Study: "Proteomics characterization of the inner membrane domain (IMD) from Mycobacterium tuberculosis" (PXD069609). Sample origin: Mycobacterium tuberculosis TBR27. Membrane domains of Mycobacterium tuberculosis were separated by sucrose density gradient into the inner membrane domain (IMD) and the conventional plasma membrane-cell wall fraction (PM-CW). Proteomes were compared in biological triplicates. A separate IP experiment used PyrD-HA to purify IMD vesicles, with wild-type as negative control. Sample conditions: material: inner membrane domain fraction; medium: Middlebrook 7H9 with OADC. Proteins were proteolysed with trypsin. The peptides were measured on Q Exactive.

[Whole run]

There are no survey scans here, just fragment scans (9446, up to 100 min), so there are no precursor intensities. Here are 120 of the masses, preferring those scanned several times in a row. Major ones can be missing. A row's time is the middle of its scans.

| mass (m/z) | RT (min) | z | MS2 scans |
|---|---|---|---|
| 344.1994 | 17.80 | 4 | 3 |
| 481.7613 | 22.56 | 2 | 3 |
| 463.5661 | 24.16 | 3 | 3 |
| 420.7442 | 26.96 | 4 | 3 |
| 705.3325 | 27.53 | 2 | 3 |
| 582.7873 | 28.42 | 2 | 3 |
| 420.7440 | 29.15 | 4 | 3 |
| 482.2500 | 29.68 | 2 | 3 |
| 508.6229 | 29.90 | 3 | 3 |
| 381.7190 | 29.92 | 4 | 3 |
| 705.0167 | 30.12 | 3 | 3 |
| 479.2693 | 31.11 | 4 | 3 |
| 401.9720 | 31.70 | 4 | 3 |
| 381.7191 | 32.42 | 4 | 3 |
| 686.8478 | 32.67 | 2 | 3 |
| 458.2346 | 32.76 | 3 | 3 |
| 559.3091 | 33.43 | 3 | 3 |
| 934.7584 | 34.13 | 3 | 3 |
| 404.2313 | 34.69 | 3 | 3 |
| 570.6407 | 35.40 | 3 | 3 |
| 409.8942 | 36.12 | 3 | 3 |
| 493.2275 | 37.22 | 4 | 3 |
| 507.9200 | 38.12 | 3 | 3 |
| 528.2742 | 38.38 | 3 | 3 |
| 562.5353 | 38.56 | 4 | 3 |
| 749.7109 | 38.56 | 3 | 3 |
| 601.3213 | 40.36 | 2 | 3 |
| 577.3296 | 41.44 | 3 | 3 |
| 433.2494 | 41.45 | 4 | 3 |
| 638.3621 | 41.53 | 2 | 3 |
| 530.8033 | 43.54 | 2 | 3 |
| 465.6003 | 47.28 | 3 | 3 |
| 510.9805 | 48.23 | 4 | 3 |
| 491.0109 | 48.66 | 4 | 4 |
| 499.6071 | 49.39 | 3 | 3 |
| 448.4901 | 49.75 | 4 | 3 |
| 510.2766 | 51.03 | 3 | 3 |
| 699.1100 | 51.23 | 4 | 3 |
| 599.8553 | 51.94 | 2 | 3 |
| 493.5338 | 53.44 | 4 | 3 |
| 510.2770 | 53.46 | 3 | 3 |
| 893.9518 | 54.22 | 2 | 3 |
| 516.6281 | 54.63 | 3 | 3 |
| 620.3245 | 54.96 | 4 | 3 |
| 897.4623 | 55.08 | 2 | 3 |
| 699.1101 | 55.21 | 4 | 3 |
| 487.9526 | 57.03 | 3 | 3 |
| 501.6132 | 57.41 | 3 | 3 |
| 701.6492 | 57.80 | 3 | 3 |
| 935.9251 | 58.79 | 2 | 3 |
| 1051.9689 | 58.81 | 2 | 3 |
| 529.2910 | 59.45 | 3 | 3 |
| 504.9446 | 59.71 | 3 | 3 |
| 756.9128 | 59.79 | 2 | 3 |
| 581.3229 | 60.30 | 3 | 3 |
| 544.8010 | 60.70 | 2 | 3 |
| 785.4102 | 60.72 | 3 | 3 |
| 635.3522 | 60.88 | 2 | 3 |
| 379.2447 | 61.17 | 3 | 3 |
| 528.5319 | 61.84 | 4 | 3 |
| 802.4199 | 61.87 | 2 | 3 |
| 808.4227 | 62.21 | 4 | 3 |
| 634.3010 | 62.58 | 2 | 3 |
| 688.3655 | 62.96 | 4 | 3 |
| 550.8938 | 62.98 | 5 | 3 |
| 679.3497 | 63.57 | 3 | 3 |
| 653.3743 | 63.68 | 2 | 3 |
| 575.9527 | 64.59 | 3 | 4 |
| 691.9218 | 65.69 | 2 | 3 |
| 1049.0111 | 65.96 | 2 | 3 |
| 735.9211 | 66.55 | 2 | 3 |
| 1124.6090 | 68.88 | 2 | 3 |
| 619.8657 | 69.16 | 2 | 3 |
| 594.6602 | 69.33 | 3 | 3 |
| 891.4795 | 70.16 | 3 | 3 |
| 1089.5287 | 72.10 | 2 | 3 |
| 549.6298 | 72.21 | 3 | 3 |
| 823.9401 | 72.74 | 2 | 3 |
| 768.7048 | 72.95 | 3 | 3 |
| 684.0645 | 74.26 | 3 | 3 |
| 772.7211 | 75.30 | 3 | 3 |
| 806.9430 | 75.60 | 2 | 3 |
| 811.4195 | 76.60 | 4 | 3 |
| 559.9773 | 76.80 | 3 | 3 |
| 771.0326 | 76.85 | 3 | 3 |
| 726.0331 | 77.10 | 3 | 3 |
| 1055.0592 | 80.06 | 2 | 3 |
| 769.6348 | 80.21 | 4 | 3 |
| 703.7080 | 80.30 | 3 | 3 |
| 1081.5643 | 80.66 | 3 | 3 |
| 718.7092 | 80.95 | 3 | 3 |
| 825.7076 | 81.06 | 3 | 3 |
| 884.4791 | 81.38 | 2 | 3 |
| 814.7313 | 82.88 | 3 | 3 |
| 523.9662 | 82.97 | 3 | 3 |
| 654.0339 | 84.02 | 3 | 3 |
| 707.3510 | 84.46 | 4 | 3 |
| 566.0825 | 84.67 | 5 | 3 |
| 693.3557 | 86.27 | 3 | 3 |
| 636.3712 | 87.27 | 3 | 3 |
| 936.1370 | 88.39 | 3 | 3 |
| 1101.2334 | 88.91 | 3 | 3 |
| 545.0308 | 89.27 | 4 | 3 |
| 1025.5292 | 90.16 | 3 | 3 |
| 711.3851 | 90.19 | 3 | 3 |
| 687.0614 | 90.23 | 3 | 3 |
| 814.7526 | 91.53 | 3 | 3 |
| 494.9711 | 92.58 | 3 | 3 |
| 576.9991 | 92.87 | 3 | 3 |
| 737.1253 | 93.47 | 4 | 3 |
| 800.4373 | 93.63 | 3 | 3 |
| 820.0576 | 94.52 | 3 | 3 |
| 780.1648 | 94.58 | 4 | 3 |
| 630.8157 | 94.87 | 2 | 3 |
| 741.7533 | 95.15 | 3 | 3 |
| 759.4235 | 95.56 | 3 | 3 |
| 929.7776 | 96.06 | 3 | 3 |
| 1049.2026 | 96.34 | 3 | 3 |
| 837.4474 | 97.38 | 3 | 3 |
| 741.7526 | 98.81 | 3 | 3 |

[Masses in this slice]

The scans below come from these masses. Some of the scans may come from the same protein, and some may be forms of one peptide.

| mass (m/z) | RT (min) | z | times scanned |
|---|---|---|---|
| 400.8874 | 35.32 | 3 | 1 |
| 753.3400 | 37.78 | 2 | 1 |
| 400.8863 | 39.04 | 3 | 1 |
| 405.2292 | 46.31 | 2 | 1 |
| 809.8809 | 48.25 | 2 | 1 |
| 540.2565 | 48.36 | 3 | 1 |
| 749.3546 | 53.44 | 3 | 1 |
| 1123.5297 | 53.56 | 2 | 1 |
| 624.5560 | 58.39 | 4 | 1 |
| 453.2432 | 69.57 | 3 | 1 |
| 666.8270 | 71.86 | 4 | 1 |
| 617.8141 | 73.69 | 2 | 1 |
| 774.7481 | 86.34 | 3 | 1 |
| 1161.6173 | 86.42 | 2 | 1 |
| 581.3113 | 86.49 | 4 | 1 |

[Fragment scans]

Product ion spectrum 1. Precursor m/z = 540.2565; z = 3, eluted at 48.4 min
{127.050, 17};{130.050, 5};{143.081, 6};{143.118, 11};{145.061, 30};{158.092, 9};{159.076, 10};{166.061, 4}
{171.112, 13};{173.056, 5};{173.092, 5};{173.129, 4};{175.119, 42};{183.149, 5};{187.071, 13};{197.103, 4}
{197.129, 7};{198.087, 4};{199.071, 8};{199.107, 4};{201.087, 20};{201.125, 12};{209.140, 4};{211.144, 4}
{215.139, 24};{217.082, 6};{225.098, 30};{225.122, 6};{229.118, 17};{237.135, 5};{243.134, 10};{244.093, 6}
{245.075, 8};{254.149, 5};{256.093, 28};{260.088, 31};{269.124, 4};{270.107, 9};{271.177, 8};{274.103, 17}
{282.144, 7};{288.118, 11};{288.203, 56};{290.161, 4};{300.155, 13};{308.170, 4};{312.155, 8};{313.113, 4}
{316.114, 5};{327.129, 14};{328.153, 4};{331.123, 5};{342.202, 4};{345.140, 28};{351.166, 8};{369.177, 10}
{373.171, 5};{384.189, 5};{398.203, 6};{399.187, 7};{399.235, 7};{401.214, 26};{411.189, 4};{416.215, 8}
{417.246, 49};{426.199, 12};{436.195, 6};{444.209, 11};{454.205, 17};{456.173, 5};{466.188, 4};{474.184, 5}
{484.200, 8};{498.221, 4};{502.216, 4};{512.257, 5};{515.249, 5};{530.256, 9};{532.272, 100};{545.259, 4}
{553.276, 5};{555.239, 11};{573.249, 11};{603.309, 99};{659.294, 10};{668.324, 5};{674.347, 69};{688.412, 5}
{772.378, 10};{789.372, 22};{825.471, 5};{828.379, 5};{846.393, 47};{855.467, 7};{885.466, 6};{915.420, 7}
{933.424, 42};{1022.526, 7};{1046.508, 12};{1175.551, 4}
Annotated peaks: {"b2-18": 127.050, "int AA": 143.081, "int AV-28": 143.118, "b2": 145.061, "y1-17": 158.092, "int DA-28": 159.076, "int AV": 171.112, "int GD": 173.056, "int EA-28": 173.092, "int LS-28": 173.129, "y1": 175.119, "int DA": 187.071, "int SE-18": 199.071, "int EA": 201.087, "int LS": 201.125, "int EL-28": 215.139, "int SE": 217.082, "int EL-18": 225.122, "int VE": 229.118, "int EL": 243.134, "int GDA": 244.093, "int DE": 245.075, "b3-18": 256.093, "int SGD": 260.088, "int SEA-18": 270.107, "y2-17": 271.177, "b3": 274.103, "int EAV-18": 282.144, "int SEA": 288.118, "y2": 288.203, "int EAV": 300.155, "int ADE": 316.114, "b4-18": 327.129, "int SGDA": 331.123, "int VEL": 342.202, "b4": 345.140, "int LSGD": 373.171, "y3-18": 399.235, "a5": 416.215, "y3": 417.246, "b5-18": 426.199, "b5": 444.209, "y4-17": 515.249, "y4": 532.272, "a6": 545.259, "b6-18": 555.239, "b6": 573.249, "y5": 603.309, "b7-18": 668.324, "y6": 674.347, "y7": 789.372, "y8-18": 828.379, "y8": 846.393, "y9-18": 915.420, "y9": 933.424, "y10": 1046.508, "y11": 1175.551}
Top hit: GSEAVELSGDAADELR (secure, 99%)
Source protein: Anaphase-promoting complex, cyclosome, subunit 3 (A4S10_01772, A0A045JSN8)

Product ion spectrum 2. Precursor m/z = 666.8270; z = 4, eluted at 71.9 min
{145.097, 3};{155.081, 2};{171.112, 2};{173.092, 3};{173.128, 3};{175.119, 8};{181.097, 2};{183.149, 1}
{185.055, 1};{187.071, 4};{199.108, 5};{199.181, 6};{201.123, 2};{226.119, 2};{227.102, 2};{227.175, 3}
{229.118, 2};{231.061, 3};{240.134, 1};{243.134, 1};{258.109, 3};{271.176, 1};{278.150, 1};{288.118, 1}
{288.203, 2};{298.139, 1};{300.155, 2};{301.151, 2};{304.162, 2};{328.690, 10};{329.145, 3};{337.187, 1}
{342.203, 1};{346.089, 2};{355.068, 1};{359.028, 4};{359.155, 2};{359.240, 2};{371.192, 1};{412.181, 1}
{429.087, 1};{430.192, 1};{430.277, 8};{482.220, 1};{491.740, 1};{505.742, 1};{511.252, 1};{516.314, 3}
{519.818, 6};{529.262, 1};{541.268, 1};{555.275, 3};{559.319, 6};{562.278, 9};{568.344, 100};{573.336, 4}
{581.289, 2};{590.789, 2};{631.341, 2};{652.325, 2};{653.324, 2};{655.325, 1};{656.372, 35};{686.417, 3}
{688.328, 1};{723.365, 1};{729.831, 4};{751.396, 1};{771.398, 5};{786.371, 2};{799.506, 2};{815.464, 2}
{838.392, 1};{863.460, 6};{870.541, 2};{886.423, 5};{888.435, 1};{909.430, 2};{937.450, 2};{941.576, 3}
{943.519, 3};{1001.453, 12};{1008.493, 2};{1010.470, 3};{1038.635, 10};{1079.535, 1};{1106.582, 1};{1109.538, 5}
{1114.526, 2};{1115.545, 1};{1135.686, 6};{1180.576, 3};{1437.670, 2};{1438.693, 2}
Annotated peaks: {"a2": 145.097, "b2-18": 155.081, "b2": 173.092, "y1": 175.119, "b3-18": 226.119, "int ADA": 258.109, "y2-17": 271.176, "int TAD": 288.118, "y2": 288.203, "int PEA": 298.139, "int GEL": 300.155, "y6(2+)": 328.690, "int AAGE": 329.145, "int LID": 342.203, "int DDD": 346.089, "b4": 359.155, "y3": 359.240, "int AGEL": 371.192, "b5-18": 412.181, "b5": 430.192, "y4": 430.277, "int AC(cam)HL": 482.220, "b10(2+)": 505.742, "b6-18": 511.252, "b6": 529.262, "b11(2+)": 555.275, "y5": 559.319, "b12(2+)": 590.789, "y6": 656.372, "y7": 771.398, "y8": 886.423, "y9": 1001.453, "b10": 1010.470, "b11": 1109.538, "y10": 1114.526, "y10+i": 1115.545, "b12": 1180.576, "b15": 1437.670, "b15+i": 1438.693}
Top hit: ATADAVAC(cam)HLVAAGELIDDDPEAALR (secure, 99%)
Source protein: Anaphase-promoting complex, cyclosome, subunit 3 (A4S10_01772, A0A045JSN8)

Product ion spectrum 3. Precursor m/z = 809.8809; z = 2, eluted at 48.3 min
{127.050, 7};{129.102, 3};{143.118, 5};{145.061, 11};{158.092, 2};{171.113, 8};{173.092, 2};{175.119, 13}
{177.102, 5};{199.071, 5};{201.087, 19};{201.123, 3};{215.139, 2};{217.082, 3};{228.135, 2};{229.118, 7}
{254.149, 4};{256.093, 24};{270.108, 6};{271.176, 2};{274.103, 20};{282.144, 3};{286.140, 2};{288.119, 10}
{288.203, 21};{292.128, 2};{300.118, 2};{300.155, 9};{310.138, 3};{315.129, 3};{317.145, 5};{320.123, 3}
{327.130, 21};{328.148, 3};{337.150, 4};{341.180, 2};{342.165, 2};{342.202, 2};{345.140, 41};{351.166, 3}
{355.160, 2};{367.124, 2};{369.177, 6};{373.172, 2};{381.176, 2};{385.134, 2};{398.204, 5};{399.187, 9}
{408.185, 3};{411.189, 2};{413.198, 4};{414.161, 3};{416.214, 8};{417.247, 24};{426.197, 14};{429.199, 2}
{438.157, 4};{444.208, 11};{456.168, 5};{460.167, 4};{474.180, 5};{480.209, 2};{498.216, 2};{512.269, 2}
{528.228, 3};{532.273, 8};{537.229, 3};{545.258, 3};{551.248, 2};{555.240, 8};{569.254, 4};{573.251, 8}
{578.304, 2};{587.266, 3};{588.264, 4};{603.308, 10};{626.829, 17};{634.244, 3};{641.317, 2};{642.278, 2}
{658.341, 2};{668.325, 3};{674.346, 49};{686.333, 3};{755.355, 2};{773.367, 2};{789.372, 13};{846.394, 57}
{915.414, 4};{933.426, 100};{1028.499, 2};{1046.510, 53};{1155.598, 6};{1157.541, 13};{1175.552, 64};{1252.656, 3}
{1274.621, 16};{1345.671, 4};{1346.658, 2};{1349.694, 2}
Same neutral mass as scan 1, in a different charge state and at about the same time. Recurring here: that scan's y4, y5, y6, y7, y8, y9, y10 and y11.
Annotated peaks: {"b2-18": 127.050, "int AV-28": 143.118, "b2": 145.061, "y1-17": 158.092, "int AV": 171.113, "int EA-28": 173.092, "y1": 175.119, "int SE-18": 199.071, "int EA": 201.087, "int LS": 201.123, "int SE": 217.082, "int VE": 229.118, "b3-18": 256.093, "int SEA-18": 270.108, "y2-17": 271.176, "b3": 274.103, "int EAV-18": 282.144, "int SEA": 288.119, "y2": 288.203, "int EAV": 300.155, "int GDAA": 315.129, "a4": 317.145, "b4-18": 327.130, "int VEL": 342.202, "b4": 345.140, "int LSGD": 373.172, "a5": 416.214, "y3": 417.247, "b5-18": 426.197, "int EAVE": 429.199, "b5": 444.208, "y4": 532.273, "a6": 545.258, "b6-18": 555.240, "b6": 573.251, "y5": 603.308, "a7": 658.341, "b7-18": 668.325, "y6": 674.346, "b7": 686.333, "b8-18": 755.355, "b8": 773.367, "y7": 789.372, "y8": 846.394, "y9-18": 915.414, "y9": 933.426, "y10-18": 1028.499, "y10": 1046.510, "y11-18": 1157.541, "y11": 1175.552, "y12": 1274.621}
Top hit: GSEAVELSGDAADELR (secure, 99%)
Source protein: Anaphase-promoting complex, cyclosome, subunit 3 (A4S10_01772, A0A045JSN8)

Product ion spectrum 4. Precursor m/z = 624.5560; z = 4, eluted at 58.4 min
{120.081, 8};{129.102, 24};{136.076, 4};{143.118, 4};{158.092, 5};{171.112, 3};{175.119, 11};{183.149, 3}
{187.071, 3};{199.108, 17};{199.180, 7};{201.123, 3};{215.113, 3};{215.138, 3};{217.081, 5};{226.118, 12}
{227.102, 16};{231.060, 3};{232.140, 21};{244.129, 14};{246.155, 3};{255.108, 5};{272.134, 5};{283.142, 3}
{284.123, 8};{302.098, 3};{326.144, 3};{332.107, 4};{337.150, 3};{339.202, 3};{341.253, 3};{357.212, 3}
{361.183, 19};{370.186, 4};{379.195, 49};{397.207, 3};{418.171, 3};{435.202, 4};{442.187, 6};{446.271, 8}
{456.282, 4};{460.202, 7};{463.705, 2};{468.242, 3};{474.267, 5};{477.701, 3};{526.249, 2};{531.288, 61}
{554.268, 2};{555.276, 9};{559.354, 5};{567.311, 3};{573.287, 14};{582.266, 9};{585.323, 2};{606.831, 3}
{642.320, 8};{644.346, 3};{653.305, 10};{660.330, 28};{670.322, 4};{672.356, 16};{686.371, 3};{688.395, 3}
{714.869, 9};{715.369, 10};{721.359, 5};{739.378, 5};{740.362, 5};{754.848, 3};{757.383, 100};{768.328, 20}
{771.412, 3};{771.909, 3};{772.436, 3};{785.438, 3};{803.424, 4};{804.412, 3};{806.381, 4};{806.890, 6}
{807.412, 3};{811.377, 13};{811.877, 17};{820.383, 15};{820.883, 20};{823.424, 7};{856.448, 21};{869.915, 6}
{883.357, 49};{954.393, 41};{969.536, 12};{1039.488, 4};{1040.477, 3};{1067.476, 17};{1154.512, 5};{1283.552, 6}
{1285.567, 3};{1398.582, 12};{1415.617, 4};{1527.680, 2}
Annotated peaks: {"F immonium": 120.081, "Y immonium": 136.076, "int GI-28": 143.118, "y1-17": 158.092, "int GI": 171.112, "y1": 175.119, "int AD": 187.071, "int PE-28": 199.108, "int LS": 201.123, "y2-17": 215.113, "int SE": 217.081, "int PE": 227.102, "int DD": 231.060, "y2": 232.140, "int DK": 244.129, "b2-17": 255.108, "b2": 272.134, "int PEG": 284.123, "int ADD": 302.098, "int SED": 332.107, "int KLV": 341.253, "int DKL": 357.212, "y3": 361.183, "y7-18(2+)": 370.186, "y7(2+)": 379.195, "int PEGI": 397.207, "b3-17": 418.171, "b3": 435.202, "int DKLV": 456.282, "int SEDK": 460.202, "y4": 474.267, "b8(2+)": 477.701, "int PEGIE": 526.249, "y5": 531.288, "a4": 554.268, "b4": 582.266, "y11(2+)": 606.831, "y6-18": 642.320, "b5": 653.305, "y6": 660.330, "y13(2+)": 714.869, "y13(2+)+i": 715.369, "y7-18": 739.378, "y7-17": 740.362, "y7": 757.383, "b6": 768.328, "y14(2+)": 771.412, "y14(2+)+i": 771.909, "b14-18(2+)": 811.377, "b14-17(2+)": 811.877, "b14(2+)": 820.383, "b14(2+)+i": 820.883, "y8": 856.448, "b15(2+)": 869.915, "b7": 883.357, "b8": 954.393, "y9": 969.536, "a9": 1039.488, "a9+i": 1040.477, "b9": 1067.476, "b10": 1154.512, "b11": 1283.552, "b12": 1398.582}
Top hit: DRYFADDALSEDKLVPEGIEGR (secure, 99%)
Source protein: Inosine-5'-monophosphate dehydrogenase (guaB, P9WKI7)

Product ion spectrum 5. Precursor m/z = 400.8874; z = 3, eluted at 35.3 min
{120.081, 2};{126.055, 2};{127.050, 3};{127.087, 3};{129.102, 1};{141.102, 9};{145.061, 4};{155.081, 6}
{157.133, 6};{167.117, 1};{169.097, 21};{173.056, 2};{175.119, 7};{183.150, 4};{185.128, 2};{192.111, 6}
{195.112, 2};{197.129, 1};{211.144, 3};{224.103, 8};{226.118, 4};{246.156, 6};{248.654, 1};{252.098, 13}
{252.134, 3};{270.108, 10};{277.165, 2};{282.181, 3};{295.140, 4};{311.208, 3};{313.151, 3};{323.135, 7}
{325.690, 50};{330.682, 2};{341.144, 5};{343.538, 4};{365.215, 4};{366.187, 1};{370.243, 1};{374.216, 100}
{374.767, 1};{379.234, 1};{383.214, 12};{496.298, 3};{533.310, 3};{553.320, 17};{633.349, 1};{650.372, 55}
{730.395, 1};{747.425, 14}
Annotated peaks: {"int GP-28": 127.087, "int PA-28": 141.102, "a2": 145.061, "int GP": 155.081, "int AI-28": 157.133, "int PP-28": 167.117, "int PA": 169.097, "b2": 173.056, "y1": 175.119, "int IP-28": 183.150, "int AI": 185.128, "y3(2+)": 192.111, "int PP": 195.112, "int IP": 211.144, "int GPA": 226.118, "y2": 246.156, "y4(2+)": 248.654, "b3-18": 252.098, "int PPG": 252.134, "b3": 270.108, "y5(2+)": 277.165, "int PAI": 282.181, "a4": 313.151, "b4-18": 323.135, "y6(2+)": 325.690, "b4": 341.144, "y10(3+)": 343.538, "int IPPG": 365.215, "y3-17": 366.187, "y7(2+)": 374.216, "int PAIP": 379.234, "y3": 383.214, "y4": 496.298, "int PAIPPG": 533.310, "y5": 553.320, "y6-17": 633.349, "y6": 650.372, "y7-17": 730.395, "y7": 747.425}
Top hit: DGPAIPPGIHAR (secure, 99%)
Source protein: Anaphase-promoting complex, cyclosome, subunit 3 (A4S10_01772, A0A045JSN8)

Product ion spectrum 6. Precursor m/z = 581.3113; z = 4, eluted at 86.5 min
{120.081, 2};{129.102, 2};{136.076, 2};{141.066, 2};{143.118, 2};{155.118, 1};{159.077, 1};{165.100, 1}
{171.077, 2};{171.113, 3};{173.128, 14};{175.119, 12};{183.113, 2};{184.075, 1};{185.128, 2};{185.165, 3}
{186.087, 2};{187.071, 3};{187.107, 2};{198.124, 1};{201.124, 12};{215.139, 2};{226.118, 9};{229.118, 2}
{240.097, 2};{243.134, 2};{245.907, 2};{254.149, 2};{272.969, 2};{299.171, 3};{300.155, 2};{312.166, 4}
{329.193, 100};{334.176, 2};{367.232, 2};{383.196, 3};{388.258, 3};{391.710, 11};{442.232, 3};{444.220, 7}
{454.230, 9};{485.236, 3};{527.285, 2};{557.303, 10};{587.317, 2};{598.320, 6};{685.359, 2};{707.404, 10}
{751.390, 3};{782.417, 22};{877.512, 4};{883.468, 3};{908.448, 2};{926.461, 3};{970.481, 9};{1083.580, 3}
Annotated peaks: {"int LG-28": 143.118, "a2": 159.077, "y3(2+)": 165.100, "int LG": 171.113, "int TV-28": 173.128, "y1": 175.119, "int TV-18": 183.113, "int AL": 185.128, "int GQ": 186.087, "b2": 187.071, "int PQ-28": 198.124, "int TV": 201.124, "int LT": 215.139, "int PQ": 226.118, "int DL": 229.118, "int LE": 243.134, "int LGQ": 299.171, "b3": 300.155, "y3-17": 312.166, "y3": 329.193, "y6-18(2+)": 334.176, "y7-17(2+)": 383.196, "y7(2+)": 391.710, "y8(2+)": 442.232, "y4": 444.220, "int PQLD": 454.230, "b5": 485.236, "y5": 557.303, "b6": 598.320, "y6": 685.359, "y7": 782.417, "y8": 883.468, "b9-18": 908.448, "b9": 926.461, "y10": 1083.580}
Top hit: ADLGQLEQALTVLSTPQLDPGR (secure, 99%)
Source protein: Anaphase-promoting complex, cyclosome, subunit 3 (A4S10_01772, A0A045JSN8)

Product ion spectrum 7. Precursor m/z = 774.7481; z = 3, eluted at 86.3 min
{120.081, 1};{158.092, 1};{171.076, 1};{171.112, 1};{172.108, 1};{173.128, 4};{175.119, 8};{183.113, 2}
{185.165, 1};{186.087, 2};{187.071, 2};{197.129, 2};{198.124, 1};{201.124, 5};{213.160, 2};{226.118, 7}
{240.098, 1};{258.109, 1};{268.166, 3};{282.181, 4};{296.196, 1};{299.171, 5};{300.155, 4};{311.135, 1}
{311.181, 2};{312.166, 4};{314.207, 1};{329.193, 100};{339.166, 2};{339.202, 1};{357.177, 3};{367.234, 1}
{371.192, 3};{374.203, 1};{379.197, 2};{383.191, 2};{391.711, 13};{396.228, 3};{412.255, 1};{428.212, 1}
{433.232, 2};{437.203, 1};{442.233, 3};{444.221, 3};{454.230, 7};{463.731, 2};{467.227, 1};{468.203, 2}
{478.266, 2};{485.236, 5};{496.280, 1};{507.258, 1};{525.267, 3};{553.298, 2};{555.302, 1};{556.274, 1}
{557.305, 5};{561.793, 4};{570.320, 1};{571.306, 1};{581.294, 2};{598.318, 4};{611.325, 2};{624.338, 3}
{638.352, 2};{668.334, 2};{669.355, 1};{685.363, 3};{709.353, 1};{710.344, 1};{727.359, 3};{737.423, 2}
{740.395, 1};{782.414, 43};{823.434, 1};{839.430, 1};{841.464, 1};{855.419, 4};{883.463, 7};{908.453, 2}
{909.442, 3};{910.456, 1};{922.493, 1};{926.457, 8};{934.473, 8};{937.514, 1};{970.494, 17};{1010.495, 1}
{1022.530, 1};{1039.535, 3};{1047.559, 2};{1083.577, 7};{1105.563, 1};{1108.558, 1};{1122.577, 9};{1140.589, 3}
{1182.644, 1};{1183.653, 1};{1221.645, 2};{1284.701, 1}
Same neutral mass as scan 6, in a different charge state and at about the same time. Shared peaks include that scan's y4, y5, y6, y7, y7(2+), y8, y8(2+) and y10.
Annotated peaks: {"y1-17": 158.092, "int LG": 171.112, "int TV-28": 173.128, "y1": 175.119, "int TV-18": 183.113, "int VL-28": 185.165, "int GQ": 186.087, "b2": 187.071, "int PQ-28": 198.124, "int TV": 201.124, "int VL": 213.160, "int PQ": 226.118, "int EQ-18": 240.098, "int EQ": 258.109, "int LTV-18": 296.196, "int LGQ": 299.171, "b3": 300.155, "y3-18": 311.181, "y3-17": 312.166, "int LTV": 314.207, "y3": 329.193, "b4-18": 339.166, "int PQL": 339.202, "b4": 357.177, "int QLE": 371.192, "int LDPG": 383.191, "y7(2+)": 391.711, "int LGQL": 412.255, "int GQLE": 428.212, "y8-18(2+)": 433.232, "y8(2+)": 442.233, "y4": 444.221, "int PQLD": 454.230, "b5-18": 467.227, "b5": 485.236, "y5": 557.305, "a6": 570.320, "b6-17": 581.294, "b6": 598.318, "y6-17": 668.334, "y6": 685.363, "b7-18": 709.353, "b7": 727.359, "y7": 782.414, "b8": 855.419, "y8": 883.463, "b9-18": 908.453, "b9": 926.457, "y9": 970.494, "b10": 1039.535, "y10": 1083.577, "b11-18": 1122.577, "b11": 1140.589, "y11": 1182.644, "y11+i": 1183.653, "b12-18": 1221.645}
Top hit: ADLGQLEQALTVLSTPQLDPGR (secure, 99%)
Source protein: Anaphase-promoting complex, cyclosome, subunit 3 (A4S10_01772, A0A045JSN8)

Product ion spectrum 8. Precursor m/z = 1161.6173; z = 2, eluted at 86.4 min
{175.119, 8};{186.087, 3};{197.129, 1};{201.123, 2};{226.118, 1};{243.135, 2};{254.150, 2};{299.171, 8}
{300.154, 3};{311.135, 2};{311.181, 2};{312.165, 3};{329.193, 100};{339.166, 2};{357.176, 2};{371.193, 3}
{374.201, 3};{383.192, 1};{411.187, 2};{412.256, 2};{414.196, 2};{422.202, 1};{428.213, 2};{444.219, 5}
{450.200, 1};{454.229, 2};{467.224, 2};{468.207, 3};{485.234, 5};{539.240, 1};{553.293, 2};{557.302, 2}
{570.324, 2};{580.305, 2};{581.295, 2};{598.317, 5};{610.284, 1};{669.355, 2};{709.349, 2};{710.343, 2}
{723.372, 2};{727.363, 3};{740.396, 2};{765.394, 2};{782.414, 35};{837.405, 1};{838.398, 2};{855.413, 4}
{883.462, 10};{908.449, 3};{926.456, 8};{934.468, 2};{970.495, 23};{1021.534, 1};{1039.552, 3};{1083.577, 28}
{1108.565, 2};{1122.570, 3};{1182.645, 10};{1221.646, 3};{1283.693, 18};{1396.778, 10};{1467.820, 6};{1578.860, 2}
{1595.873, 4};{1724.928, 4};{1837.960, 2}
Same neutral mass as scan 7, in a different charge state and at about the same time. Recurring here: that scan's y3, y4, y5, y7, y8, y9, y10 and y11.
Annotated peaks: {"y1": 175.119, "int GQ": 186.087, "int TV": 201.123, "int PQ": 226.118, "int LE": 243.135, "int LGQ": 299.171, "b3": 300.154, "y3-18": 311.181, "y3-17": 312.165, "y3": 329.193, "b4-18": 339.166, "b4": 357.176, "int QLE": 371.193, "int LDPG": 383.192, "int LGQL": 412.256, "int DLGQ": 414.196, "int GQLE": 428.213, "y4": 444.219, "int PQLD": 454.229, "b5-18": 467.224, "b5-17": 468.207, "b5": 485.234, "y5": 557.302, "a6": 570.324, "b6-18": 580.305, "b6-17": 581.295, "b6": 598.317, "b7-18": 709.349, "b7": 727.363, "y7-17": 765.394, "y7": 782.414, "b8-18": 837.405, "b8-17": 838.398, "b8": 855.413, "y8": 883.462, "b9-18": 908.449, "b9": 926.456, "y9": 970.495, "b10-18": 1021.534, "y10": 1083.577, "b11-18": 1122.570, "y11": 1182.645, "b12-18": 1221.646, "y12": 1283.693, "y13": 1396.778, "y14": 1467.820, "y15-17": 1578.860, "y15": 1595.873, "y16": 1724.928}
Top hit: ADLGQLEQALTVLSTPQLDPGR (secure, 99%)
Source protein: Anaphase-promoting complex, cyclosome, subunit 3 (A4S10_01772, A0A045JSN8)

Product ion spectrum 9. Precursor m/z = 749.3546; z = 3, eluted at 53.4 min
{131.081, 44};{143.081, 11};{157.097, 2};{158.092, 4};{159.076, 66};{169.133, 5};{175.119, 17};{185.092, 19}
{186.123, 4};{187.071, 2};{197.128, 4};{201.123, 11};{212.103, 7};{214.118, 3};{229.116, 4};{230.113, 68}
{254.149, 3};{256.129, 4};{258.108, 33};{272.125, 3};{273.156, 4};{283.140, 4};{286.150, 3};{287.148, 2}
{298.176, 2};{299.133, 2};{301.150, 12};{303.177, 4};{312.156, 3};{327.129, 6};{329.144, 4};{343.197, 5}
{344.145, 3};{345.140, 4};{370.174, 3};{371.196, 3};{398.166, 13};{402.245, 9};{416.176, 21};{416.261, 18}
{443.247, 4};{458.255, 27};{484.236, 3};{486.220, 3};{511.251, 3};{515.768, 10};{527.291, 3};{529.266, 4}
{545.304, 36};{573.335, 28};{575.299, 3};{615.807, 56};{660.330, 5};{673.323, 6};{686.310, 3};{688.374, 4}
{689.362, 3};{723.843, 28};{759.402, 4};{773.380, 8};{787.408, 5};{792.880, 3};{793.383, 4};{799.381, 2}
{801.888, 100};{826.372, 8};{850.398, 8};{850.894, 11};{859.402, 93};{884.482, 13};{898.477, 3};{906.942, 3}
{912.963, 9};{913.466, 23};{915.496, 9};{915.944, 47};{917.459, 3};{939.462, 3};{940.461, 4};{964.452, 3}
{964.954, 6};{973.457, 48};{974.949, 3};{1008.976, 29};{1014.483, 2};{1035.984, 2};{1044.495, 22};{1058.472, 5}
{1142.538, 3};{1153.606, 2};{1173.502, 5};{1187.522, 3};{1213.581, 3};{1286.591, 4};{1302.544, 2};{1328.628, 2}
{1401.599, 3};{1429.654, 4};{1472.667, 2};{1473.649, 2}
Annotated peaks: {"a2": 131.081, "int AA": 143.081, "int GV": 157.097, "y1-17": 158.092, "b2": 159.076, "y1": 175.119, "int AD": 187.071, "int VT": 201.123, "b3-18": 212.103, "int AAA": 214.118, "int DI": 229.116, "b3": 230.113, "int AAD": 258.108, "int DGV": 272.125, "y5(2+)": 273.156, "b4-18": 283.140, "y3-17": 286.150, "b4": 301.150, "y3": 303.177, "int AAAD": 329.144, "int DID": 344.145, "y7-18(2+)": 371.196, "b5-18": 398.166, "b5": 416.176, "y4": 416.261, "y8(2+)": 458.255, "b6-18": 511.251, "y9(2+)": 515.768, "y5-18": 527.291, "b6": 529.266, "y5": 545.304, "y11(2+)": 615.807, "y6": 660.330, "y12(2+)": 673.323, "y13(2+)": 723.843, "y7": 759.402, "y14(2+)": 773.380, "y15-18(2+)": 792.880, "y15-17(2+)": 793.383, "y15(2+)": 801.888, "y16-18(2+)": 850.398, "y16-17(2+)": 850.894, "y16(2+)": 859.402, "y8-17": 898.477, "y17-18(2+)": 906.942, "y8": 915.496, "y17(2+)": 915.944, "y18-18(2+)": 964.452, "y18-18(2+)+i": 964.954, "y18(2+)": 973.457, "y19(2+)": 1008.976, "y20-17(2+)": 1035.984, "y20(2+)": 1044.495, "y10-17": 1142.538, "y11-17": 1213.581, "y13-17": 1429.654}
Top hit: SAAADIDGVTDAEDRVDELGAR (secure, 99%)
Source protein: Anaphase-promoting complex, cyclosome, subunit 3 (A4S10_01772, A0A045JSN8)

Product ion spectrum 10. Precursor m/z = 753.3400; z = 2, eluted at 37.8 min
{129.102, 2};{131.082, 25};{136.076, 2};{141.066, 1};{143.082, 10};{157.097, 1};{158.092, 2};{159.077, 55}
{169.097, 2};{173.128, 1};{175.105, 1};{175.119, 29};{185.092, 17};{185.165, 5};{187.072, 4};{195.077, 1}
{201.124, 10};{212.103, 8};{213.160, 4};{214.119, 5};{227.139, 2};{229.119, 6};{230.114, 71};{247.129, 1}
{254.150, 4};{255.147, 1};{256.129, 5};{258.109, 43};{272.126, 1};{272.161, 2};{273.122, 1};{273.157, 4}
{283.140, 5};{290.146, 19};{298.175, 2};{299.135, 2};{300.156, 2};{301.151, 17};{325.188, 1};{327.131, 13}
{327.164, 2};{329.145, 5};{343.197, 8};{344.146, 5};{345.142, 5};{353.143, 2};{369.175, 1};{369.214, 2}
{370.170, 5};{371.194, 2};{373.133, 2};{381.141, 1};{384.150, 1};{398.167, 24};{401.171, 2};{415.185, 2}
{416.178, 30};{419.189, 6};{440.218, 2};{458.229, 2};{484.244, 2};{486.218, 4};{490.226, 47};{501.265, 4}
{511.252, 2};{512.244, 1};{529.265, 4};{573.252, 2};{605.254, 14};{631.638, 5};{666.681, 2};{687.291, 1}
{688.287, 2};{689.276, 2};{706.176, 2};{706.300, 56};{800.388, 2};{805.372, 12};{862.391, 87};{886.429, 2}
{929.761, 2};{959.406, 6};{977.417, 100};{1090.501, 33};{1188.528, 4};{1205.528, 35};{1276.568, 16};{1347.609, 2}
Compared with scan 9, this peptide measures about 740.38 Da lighter. Recurring here: that scan's b2, b3, b4, b5, b6 and y1.
Annotated peaks: {"int GV-28": 129.102, "a2": 131.082, "b2-18": 141.066, "int AA": 143.082, "int GV": 157.097, "y1-17": 158.092, "b2": 159.077, "int VT-28": 173.128, "y1": 175.119, "int AD": 187.072, "int VT": 201.124, "b3-18": 212.103, "int AAA": 214.119, "int DI": 229.119, "b3": 230.114, "int AAD": 258.109, "int DGV": 272.126, "y2-17": 273.122, "a4": 273.157, "b4-18": 283.140, "y2": 290.146, "int ADI": 300.156, "b4": 301.151, "int AAAD": 329.145, "int DID": 344.146, "int AADI": 371.194, "b5-18": 398.167, "int DIDG": 401.171, "int ADID": 415.185, "b5": 416.178, "y3": 419.189, "y4": 490.226, "a6": 501.265, "b6-18": 511.252, "b6": 529.265, "y5": 605.254, "y6-18": 688.287, "y6-17": 689.276, "y6": 706.300, "y7": 805.372, "y8": 862.391, "y9-18": 959.406, "y9": 977.417, "y10": 1090.501, "y11": 1205.528, "y12": 1276.568, "y13": 1347.609}
Top hit: SAAADIDGVTDAEDR (secure, 99%)
Source protein: Anaphase-promoting complex, cyclosome, subunit 3 (A4S10_01772, A0A045JSN8)

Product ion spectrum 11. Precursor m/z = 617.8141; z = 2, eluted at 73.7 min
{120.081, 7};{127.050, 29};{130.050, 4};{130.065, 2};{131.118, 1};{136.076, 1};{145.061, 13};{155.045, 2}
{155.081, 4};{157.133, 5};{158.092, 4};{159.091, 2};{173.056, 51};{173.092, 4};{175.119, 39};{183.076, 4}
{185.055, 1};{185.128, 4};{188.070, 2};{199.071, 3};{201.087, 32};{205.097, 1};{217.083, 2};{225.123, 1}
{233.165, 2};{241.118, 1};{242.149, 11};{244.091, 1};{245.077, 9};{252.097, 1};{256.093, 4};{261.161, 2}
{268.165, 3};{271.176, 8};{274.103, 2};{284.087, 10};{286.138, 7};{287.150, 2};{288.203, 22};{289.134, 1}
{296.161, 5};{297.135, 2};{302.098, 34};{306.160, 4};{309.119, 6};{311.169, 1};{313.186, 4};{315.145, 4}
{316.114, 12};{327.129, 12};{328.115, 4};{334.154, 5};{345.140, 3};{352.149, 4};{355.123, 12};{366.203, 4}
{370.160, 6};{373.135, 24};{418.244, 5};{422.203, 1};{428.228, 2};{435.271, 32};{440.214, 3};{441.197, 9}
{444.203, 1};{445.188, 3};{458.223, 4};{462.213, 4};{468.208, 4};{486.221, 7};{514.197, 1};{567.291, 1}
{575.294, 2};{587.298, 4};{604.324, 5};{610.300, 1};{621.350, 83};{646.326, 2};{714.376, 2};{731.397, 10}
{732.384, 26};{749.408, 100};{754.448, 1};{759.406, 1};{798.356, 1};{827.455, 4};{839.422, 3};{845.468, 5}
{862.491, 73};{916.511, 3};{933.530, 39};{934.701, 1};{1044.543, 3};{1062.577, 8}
Annotated peaks: {"F immonium": 120.081, "a2": 145.061, "b2-18": 155.045, "int AL-28": 157.133, "y1-17": 158.092, "W immonium": 159.091, "b2": 173.056, "int EA-28": 173.092, "y1": 175.119, "int EA-18": 183.076, "int AL": 185.128, "int EA": 201.087, "int DE-28": 217.083, "int FL-28": 233.165, "int LQ": 242.149, "int DE": 245.077, "int FL": 261.161, "y2-17": 271.176, "a3": 274.103, "b3-18": 284.087, "int QW-28": 287.150, "y2": 288.203, "b3": 302.098, "int WF-28": 306.160, "int ALQ": 313.186, "int QW": 315.145, "int DEA": 316.114, "int WF": 334.154, "a4": 345.140, "b4-18": 355.123, "b4": 373.135, "y3-17": 418.244, "int LQW": 428.228, "y3": 435.271, "a5": 458.223, "int QWF": 462.213, "b5-18": 468.208, "b5": 486.221, "int LQWF": 575.294, "y4-17": 604.324, "y4": 621.350, "y5-17": 732.384, "y5": 749.408, "y6-17": 845.468, "y6": 862.491, "y7-17": 916.511, "y7": 933.530, "y8": 1062.577}
Top hit: GDEALQWFLR (secure, 99%)
Source protein: Anaphase-promoting complex, cyclosome, subunit 3 (A4S10_01772, A0A045JSN8)

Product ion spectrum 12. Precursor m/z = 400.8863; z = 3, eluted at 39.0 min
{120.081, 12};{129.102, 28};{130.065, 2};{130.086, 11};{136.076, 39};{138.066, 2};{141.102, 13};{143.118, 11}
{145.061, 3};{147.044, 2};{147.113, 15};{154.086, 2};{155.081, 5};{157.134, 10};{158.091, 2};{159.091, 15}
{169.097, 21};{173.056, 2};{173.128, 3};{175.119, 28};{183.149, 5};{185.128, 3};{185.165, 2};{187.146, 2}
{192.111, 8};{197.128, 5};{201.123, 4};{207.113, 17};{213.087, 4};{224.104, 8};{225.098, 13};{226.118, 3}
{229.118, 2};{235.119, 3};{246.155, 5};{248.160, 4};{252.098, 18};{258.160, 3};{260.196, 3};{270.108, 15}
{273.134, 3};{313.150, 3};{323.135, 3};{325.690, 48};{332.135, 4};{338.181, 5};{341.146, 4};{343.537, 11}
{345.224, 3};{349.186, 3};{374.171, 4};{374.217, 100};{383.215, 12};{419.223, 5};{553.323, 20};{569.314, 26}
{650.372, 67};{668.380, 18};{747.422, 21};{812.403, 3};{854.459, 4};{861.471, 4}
The same precursor as scan 5, but 4 min later. The peaks in common include that scan's y3, y3(2+), y5, y6, y6(2+), y7, y7(2+) and y10(3+).
Annotated peaks: {"int PA-28": 141.102, "a2": 145.061, "int GP": 155.081, "int AI-28": 157.134, "y1-17": 158.091, "int PA": 169.097, "b2": 173.056, "y1": 175.119, "int AI": 185.128, "y3(2+)": 192.111, "int GPA": 226.118, "y2": 246.155, "b3-18": 252.098, "b3": 270.108, "a4": 313.150, "b4-18": 323.135, "y6(2+)": 325.690, "b4": 341.146, "y10(3+)": 343.537, "y7(2+)": 374.217, "y3": 383.215, "y5": 553.323, "y6": 650.372, "y7": 747.422}
Top hit: DGPAIPPGIHAR (secure, 99%)
Source protein: Anaphase-promoting complex, cyclosome, subunit 3 (A4S10_01772, A0A045JSN8)

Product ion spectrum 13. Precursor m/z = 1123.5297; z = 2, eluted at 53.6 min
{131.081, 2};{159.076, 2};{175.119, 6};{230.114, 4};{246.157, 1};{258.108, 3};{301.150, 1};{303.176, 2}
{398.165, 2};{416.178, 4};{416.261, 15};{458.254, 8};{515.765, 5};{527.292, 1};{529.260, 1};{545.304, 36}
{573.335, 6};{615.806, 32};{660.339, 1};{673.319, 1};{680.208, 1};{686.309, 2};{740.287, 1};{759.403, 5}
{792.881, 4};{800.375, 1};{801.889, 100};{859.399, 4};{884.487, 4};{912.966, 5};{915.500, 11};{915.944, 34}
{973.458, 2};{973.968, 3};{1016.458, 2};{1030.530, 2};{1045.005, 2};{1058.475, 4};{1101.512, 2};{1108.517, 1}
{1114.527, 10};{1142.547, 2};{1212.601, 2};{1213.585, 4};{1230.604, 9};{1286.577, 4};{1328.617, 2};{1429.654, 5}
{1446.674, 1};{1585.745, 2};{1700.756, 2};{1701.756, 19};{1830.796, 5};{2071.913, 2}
The same neutral mass as scan 9, at another charge and at about the same time. The peaks in common include that scan's y7, y8, y11(2+), y12(2+), y15(2+), y16(2+), y17(2+) and y18(2+).
Annotated peaks: {"a2": 131.081, "b2": 159.076, "y1": 175.119, "b3": 230.114, "y2": 246.157, "int AAD": 258.108, "b4": 301.150, "y3": 303.176, "b5-18": 398.165, "b5": 416.178, "y4": 416.261, "y5-18": 527.292, "b6": 529.260, "y5": 545.304, "y11(2+)": 615.806, "y12(2+)": 673.319, "y7": 759.403, "y15-18(2+)": 792.881, "b9": 800.375, "y15(2+)": 801.889, "y16(2+)": 859.399, "y8": 915.500, "y17(2+)": 915.944, "y18(2+)": 973.458, "y18(2+)+i": 973.968, "b11": 1016.458, "y9": 1030.530, "parent-18(2+)": 1114.527, "y10-17": 1142.547, "y11-18": 1212.601, "y11-17": 1213.585, "y11": 1230.604, "y12-17": 1328.617, "y13-17": 1429.654, "y13": 1446.674, "y15-17": 1585.745, "y16-17": 1700.756, "b17": 1701.756, "b18": 1830.796}
Top hit: SAAADIDGVTDAEDRVDELGAR (secure, 99%)
Source protein: Anaphase-promoting complex, cyclosome, subunit 3 (A4S10_01772, A0A045JSN8)

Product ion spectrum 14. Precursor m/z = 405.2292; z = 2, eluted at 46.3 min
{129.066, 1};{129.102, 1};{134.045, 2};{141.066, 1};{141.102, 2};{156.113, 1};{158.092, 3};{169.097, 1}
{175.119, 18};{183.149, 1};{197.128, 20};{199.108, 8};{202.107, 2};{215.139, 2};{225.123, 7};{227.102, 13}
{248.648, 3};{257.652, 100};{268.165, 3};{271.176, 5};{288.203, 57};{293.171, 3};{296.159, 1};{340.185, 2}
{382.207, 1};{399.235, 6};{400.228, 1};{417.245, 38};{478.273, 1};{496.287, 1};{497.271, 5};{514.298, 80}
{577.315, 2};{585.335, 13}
Annotated peaks: {"int AP-28": 141.102, "y1-17": 158.092, "int AP": 169.097, "y1": 175.119, "a2": 197.128, "int PE-28": 199.108, "b2": 225.123, "int PE": 227.102, "y4-18(2+)": 248.648, "y4(2+)": 257.652, "a3": 268.165, "y2-17": 271.176, "y2": 288.203, "y5(2+)": 293.171, "b3": 296.159, "int PEI": 340.185, "y3-18": 399.235, "y3": 417.245, "y4-18": 496.287, "y4-17": 497.271, "y4": 514.298, "y5": 585.335}
Top hit: (pyro)-QLAPEIR (secure, 99%)
Source protein: Anaphase-promoting complex, cyclosome, subunit 3 (A4S10_01772, A0A045JSN8)

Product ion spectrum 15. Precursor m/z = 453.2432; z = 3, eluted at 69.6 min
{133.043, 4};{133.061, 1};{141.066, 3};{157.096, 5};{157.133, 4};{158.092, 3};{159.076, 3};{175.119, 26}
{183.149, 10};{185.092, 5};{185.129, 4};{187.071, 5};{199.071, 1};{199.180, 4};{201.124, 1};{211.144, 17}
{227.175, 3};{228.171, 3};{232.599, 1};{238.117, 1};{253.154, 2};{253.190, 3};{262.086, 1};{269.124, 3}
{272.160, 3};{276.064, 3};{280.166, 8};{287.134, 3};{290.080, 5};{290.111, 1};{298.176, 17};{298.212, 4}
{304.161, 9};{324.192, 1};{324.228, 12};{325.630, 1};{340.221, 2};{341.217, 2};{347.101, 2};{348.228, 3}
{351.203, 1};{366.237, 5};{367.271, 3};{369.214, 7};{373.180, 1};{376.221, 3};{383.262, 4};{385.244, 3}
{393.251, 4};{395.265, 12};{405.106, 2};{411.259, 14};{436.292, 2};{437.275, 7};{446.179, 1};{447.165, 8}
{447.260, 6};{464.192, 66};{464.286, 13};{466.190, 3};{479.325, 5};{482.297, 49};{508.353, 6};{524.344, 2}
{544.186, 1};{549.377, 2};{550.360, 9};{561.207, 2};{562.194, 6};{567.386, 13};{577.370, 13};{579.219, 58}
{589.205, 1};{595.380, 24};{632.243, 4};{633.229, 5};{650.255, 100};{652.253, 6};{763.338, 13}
Annotated peaks: {"C(cam) immonium": 133.043, "a2": 157.096, "int LA-28": 157.133, "y1-17": 158.092, "int AD-28": 159.076, "y1": 175.119, "int PL-28": 183.149, "b2": 185.092, "int LA": 185.129, "int AD": 187.071, "int LL-28": 199.180, "int PL": 211.144, "int LL": 227.175, "y3(2+)": 232.599, "int C(cam)E-28": 262.086, "int DC(cam)": 276.064, "b3-18": 280.166, "y2-17": 287.134, "int C(cam)E": 290.080, "y4(2+)": 290.111, "b3": 298.176, "int LLA": 298.212, "y2": 304.161, "int PLL": 324.228, "y5(2+)": 325.630, "int ADC(cam)": 347.101, "a4": 383.262, "b4-18": 393.251, "int PLLA": 395.265, "int DC(cam)E": 405.106, "b4": 411.259, "y3-18": 446.179, "y3-17": 447.165, "y3": 464.192, "b5-18": 464.286, "b5": 482.297, "int PLLAL": 508.353, "y4-18": 561.207, "y4-17": 562.194, "a6": 567.386, "b6-18": 577.370, "y4": 579.219, "b6": 595.380, "y5-18": 632.243, "y5-17": 633.229, "y5": 650.255, "y6": 763.338}
Top hit: SPLLALIADC(cam)ER (secure, 99%)
Source protein: Anaphase-promoting complex, cyclosome, subunit 3 (A4S10_01772, A0A045JSN8)

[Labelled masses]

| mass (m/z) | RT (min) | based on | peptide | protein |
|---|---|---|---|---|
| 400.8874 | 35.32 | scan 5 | DGPAIPPGIHAR | Anaphase-promoting complex, cyclosome, subunit 3 (A0A045JSN8) |
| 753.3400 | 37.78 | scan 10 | SAAADIDGVTDAEDR | Anaphase-promoting complex, cyclosome, subunit 3 (A0A045JSN8) |
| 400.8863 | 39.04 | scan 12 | DGPAIPPGIHAR | Anaphase-promoting complex, cyclosome, subunit 3 (A0A045JSN8) |
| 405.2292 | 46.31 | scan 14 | (pyro)-QLAPEIR | Anaphase-promoting complex, cyclosome, subunit 3 (A0A045JSN8) |
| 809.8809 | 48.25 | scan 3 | GSEAVELSGDAADELR | Anaphase-promoting complex, cyclosome, subunit 3 (A0A045JSN8) |
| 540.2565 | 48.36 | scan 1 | GSEAVELSGDAADELR | Anaphase-promoting complex, cyclosome, subunit 3 (A0A045JSN8) |
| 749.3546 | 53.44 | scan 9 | SAAADIDGVTDAEDRVDELGAR | Anaphase-promoting complex, cyclosome, subunit 3 (A0A045JSN8) |
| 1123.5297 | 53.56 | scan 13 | SAAADIDGVTDAEDRVDELGAR | Anaphase-promoting complex, cyclosome, subunit 3 (A0A045JSN8) |
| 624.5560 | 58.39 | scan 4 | DRYFADDALSEDKLVPEGIEGR | guaB |
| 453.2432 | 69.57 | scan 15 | SPLLALIADC(cam)ER | Anaphase-promoting complex, cyclosome, subunit 3 (A0A045JSN8) |
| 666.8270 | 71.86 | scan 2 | ATADAVAC(cam)HLVAAGELIDDDPEAALR | Anaphase-promoting complex, cyclosome, subunit 3 (A0A045JSN8) |
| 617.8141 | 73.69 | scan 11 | GDEALQWFLR | Anaphase-promoting complex, cyclosome, subunit 3 (A0A045JSN8) |
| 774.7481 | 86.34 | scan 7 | ADLGQLEQALTVLSTPQLDPGR | Anaphase-promoting complex, cyclosome, subunit 3 (A0A045JSN8) |
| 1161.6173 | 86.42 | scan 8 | ADLGQLEQALTVLSTPQLDPGR | Anaphase-promoting complex, cyclosome, subunit 3 (A0A045JSN8) |
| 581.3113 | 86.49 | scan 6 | ADLGQLEQALTVLSTPQLDPGR | Anaphase-promoting complex, cyclosome, subunit 3 (A0A045JSN8) |

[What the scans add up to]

- Scans 1, 2, 3, 5, 6, 7, 8, 9, 10, 11, 12, 13, 14 and 15: 9 peptides of Anaphase-promoting complex, cyclosome, subunit 3 (A4S10_01772, A0A045JSN8). These scans cover residues 27-45, 54-79, 125-136, 150-165, 173-194 and 216-247 of its 250 residues.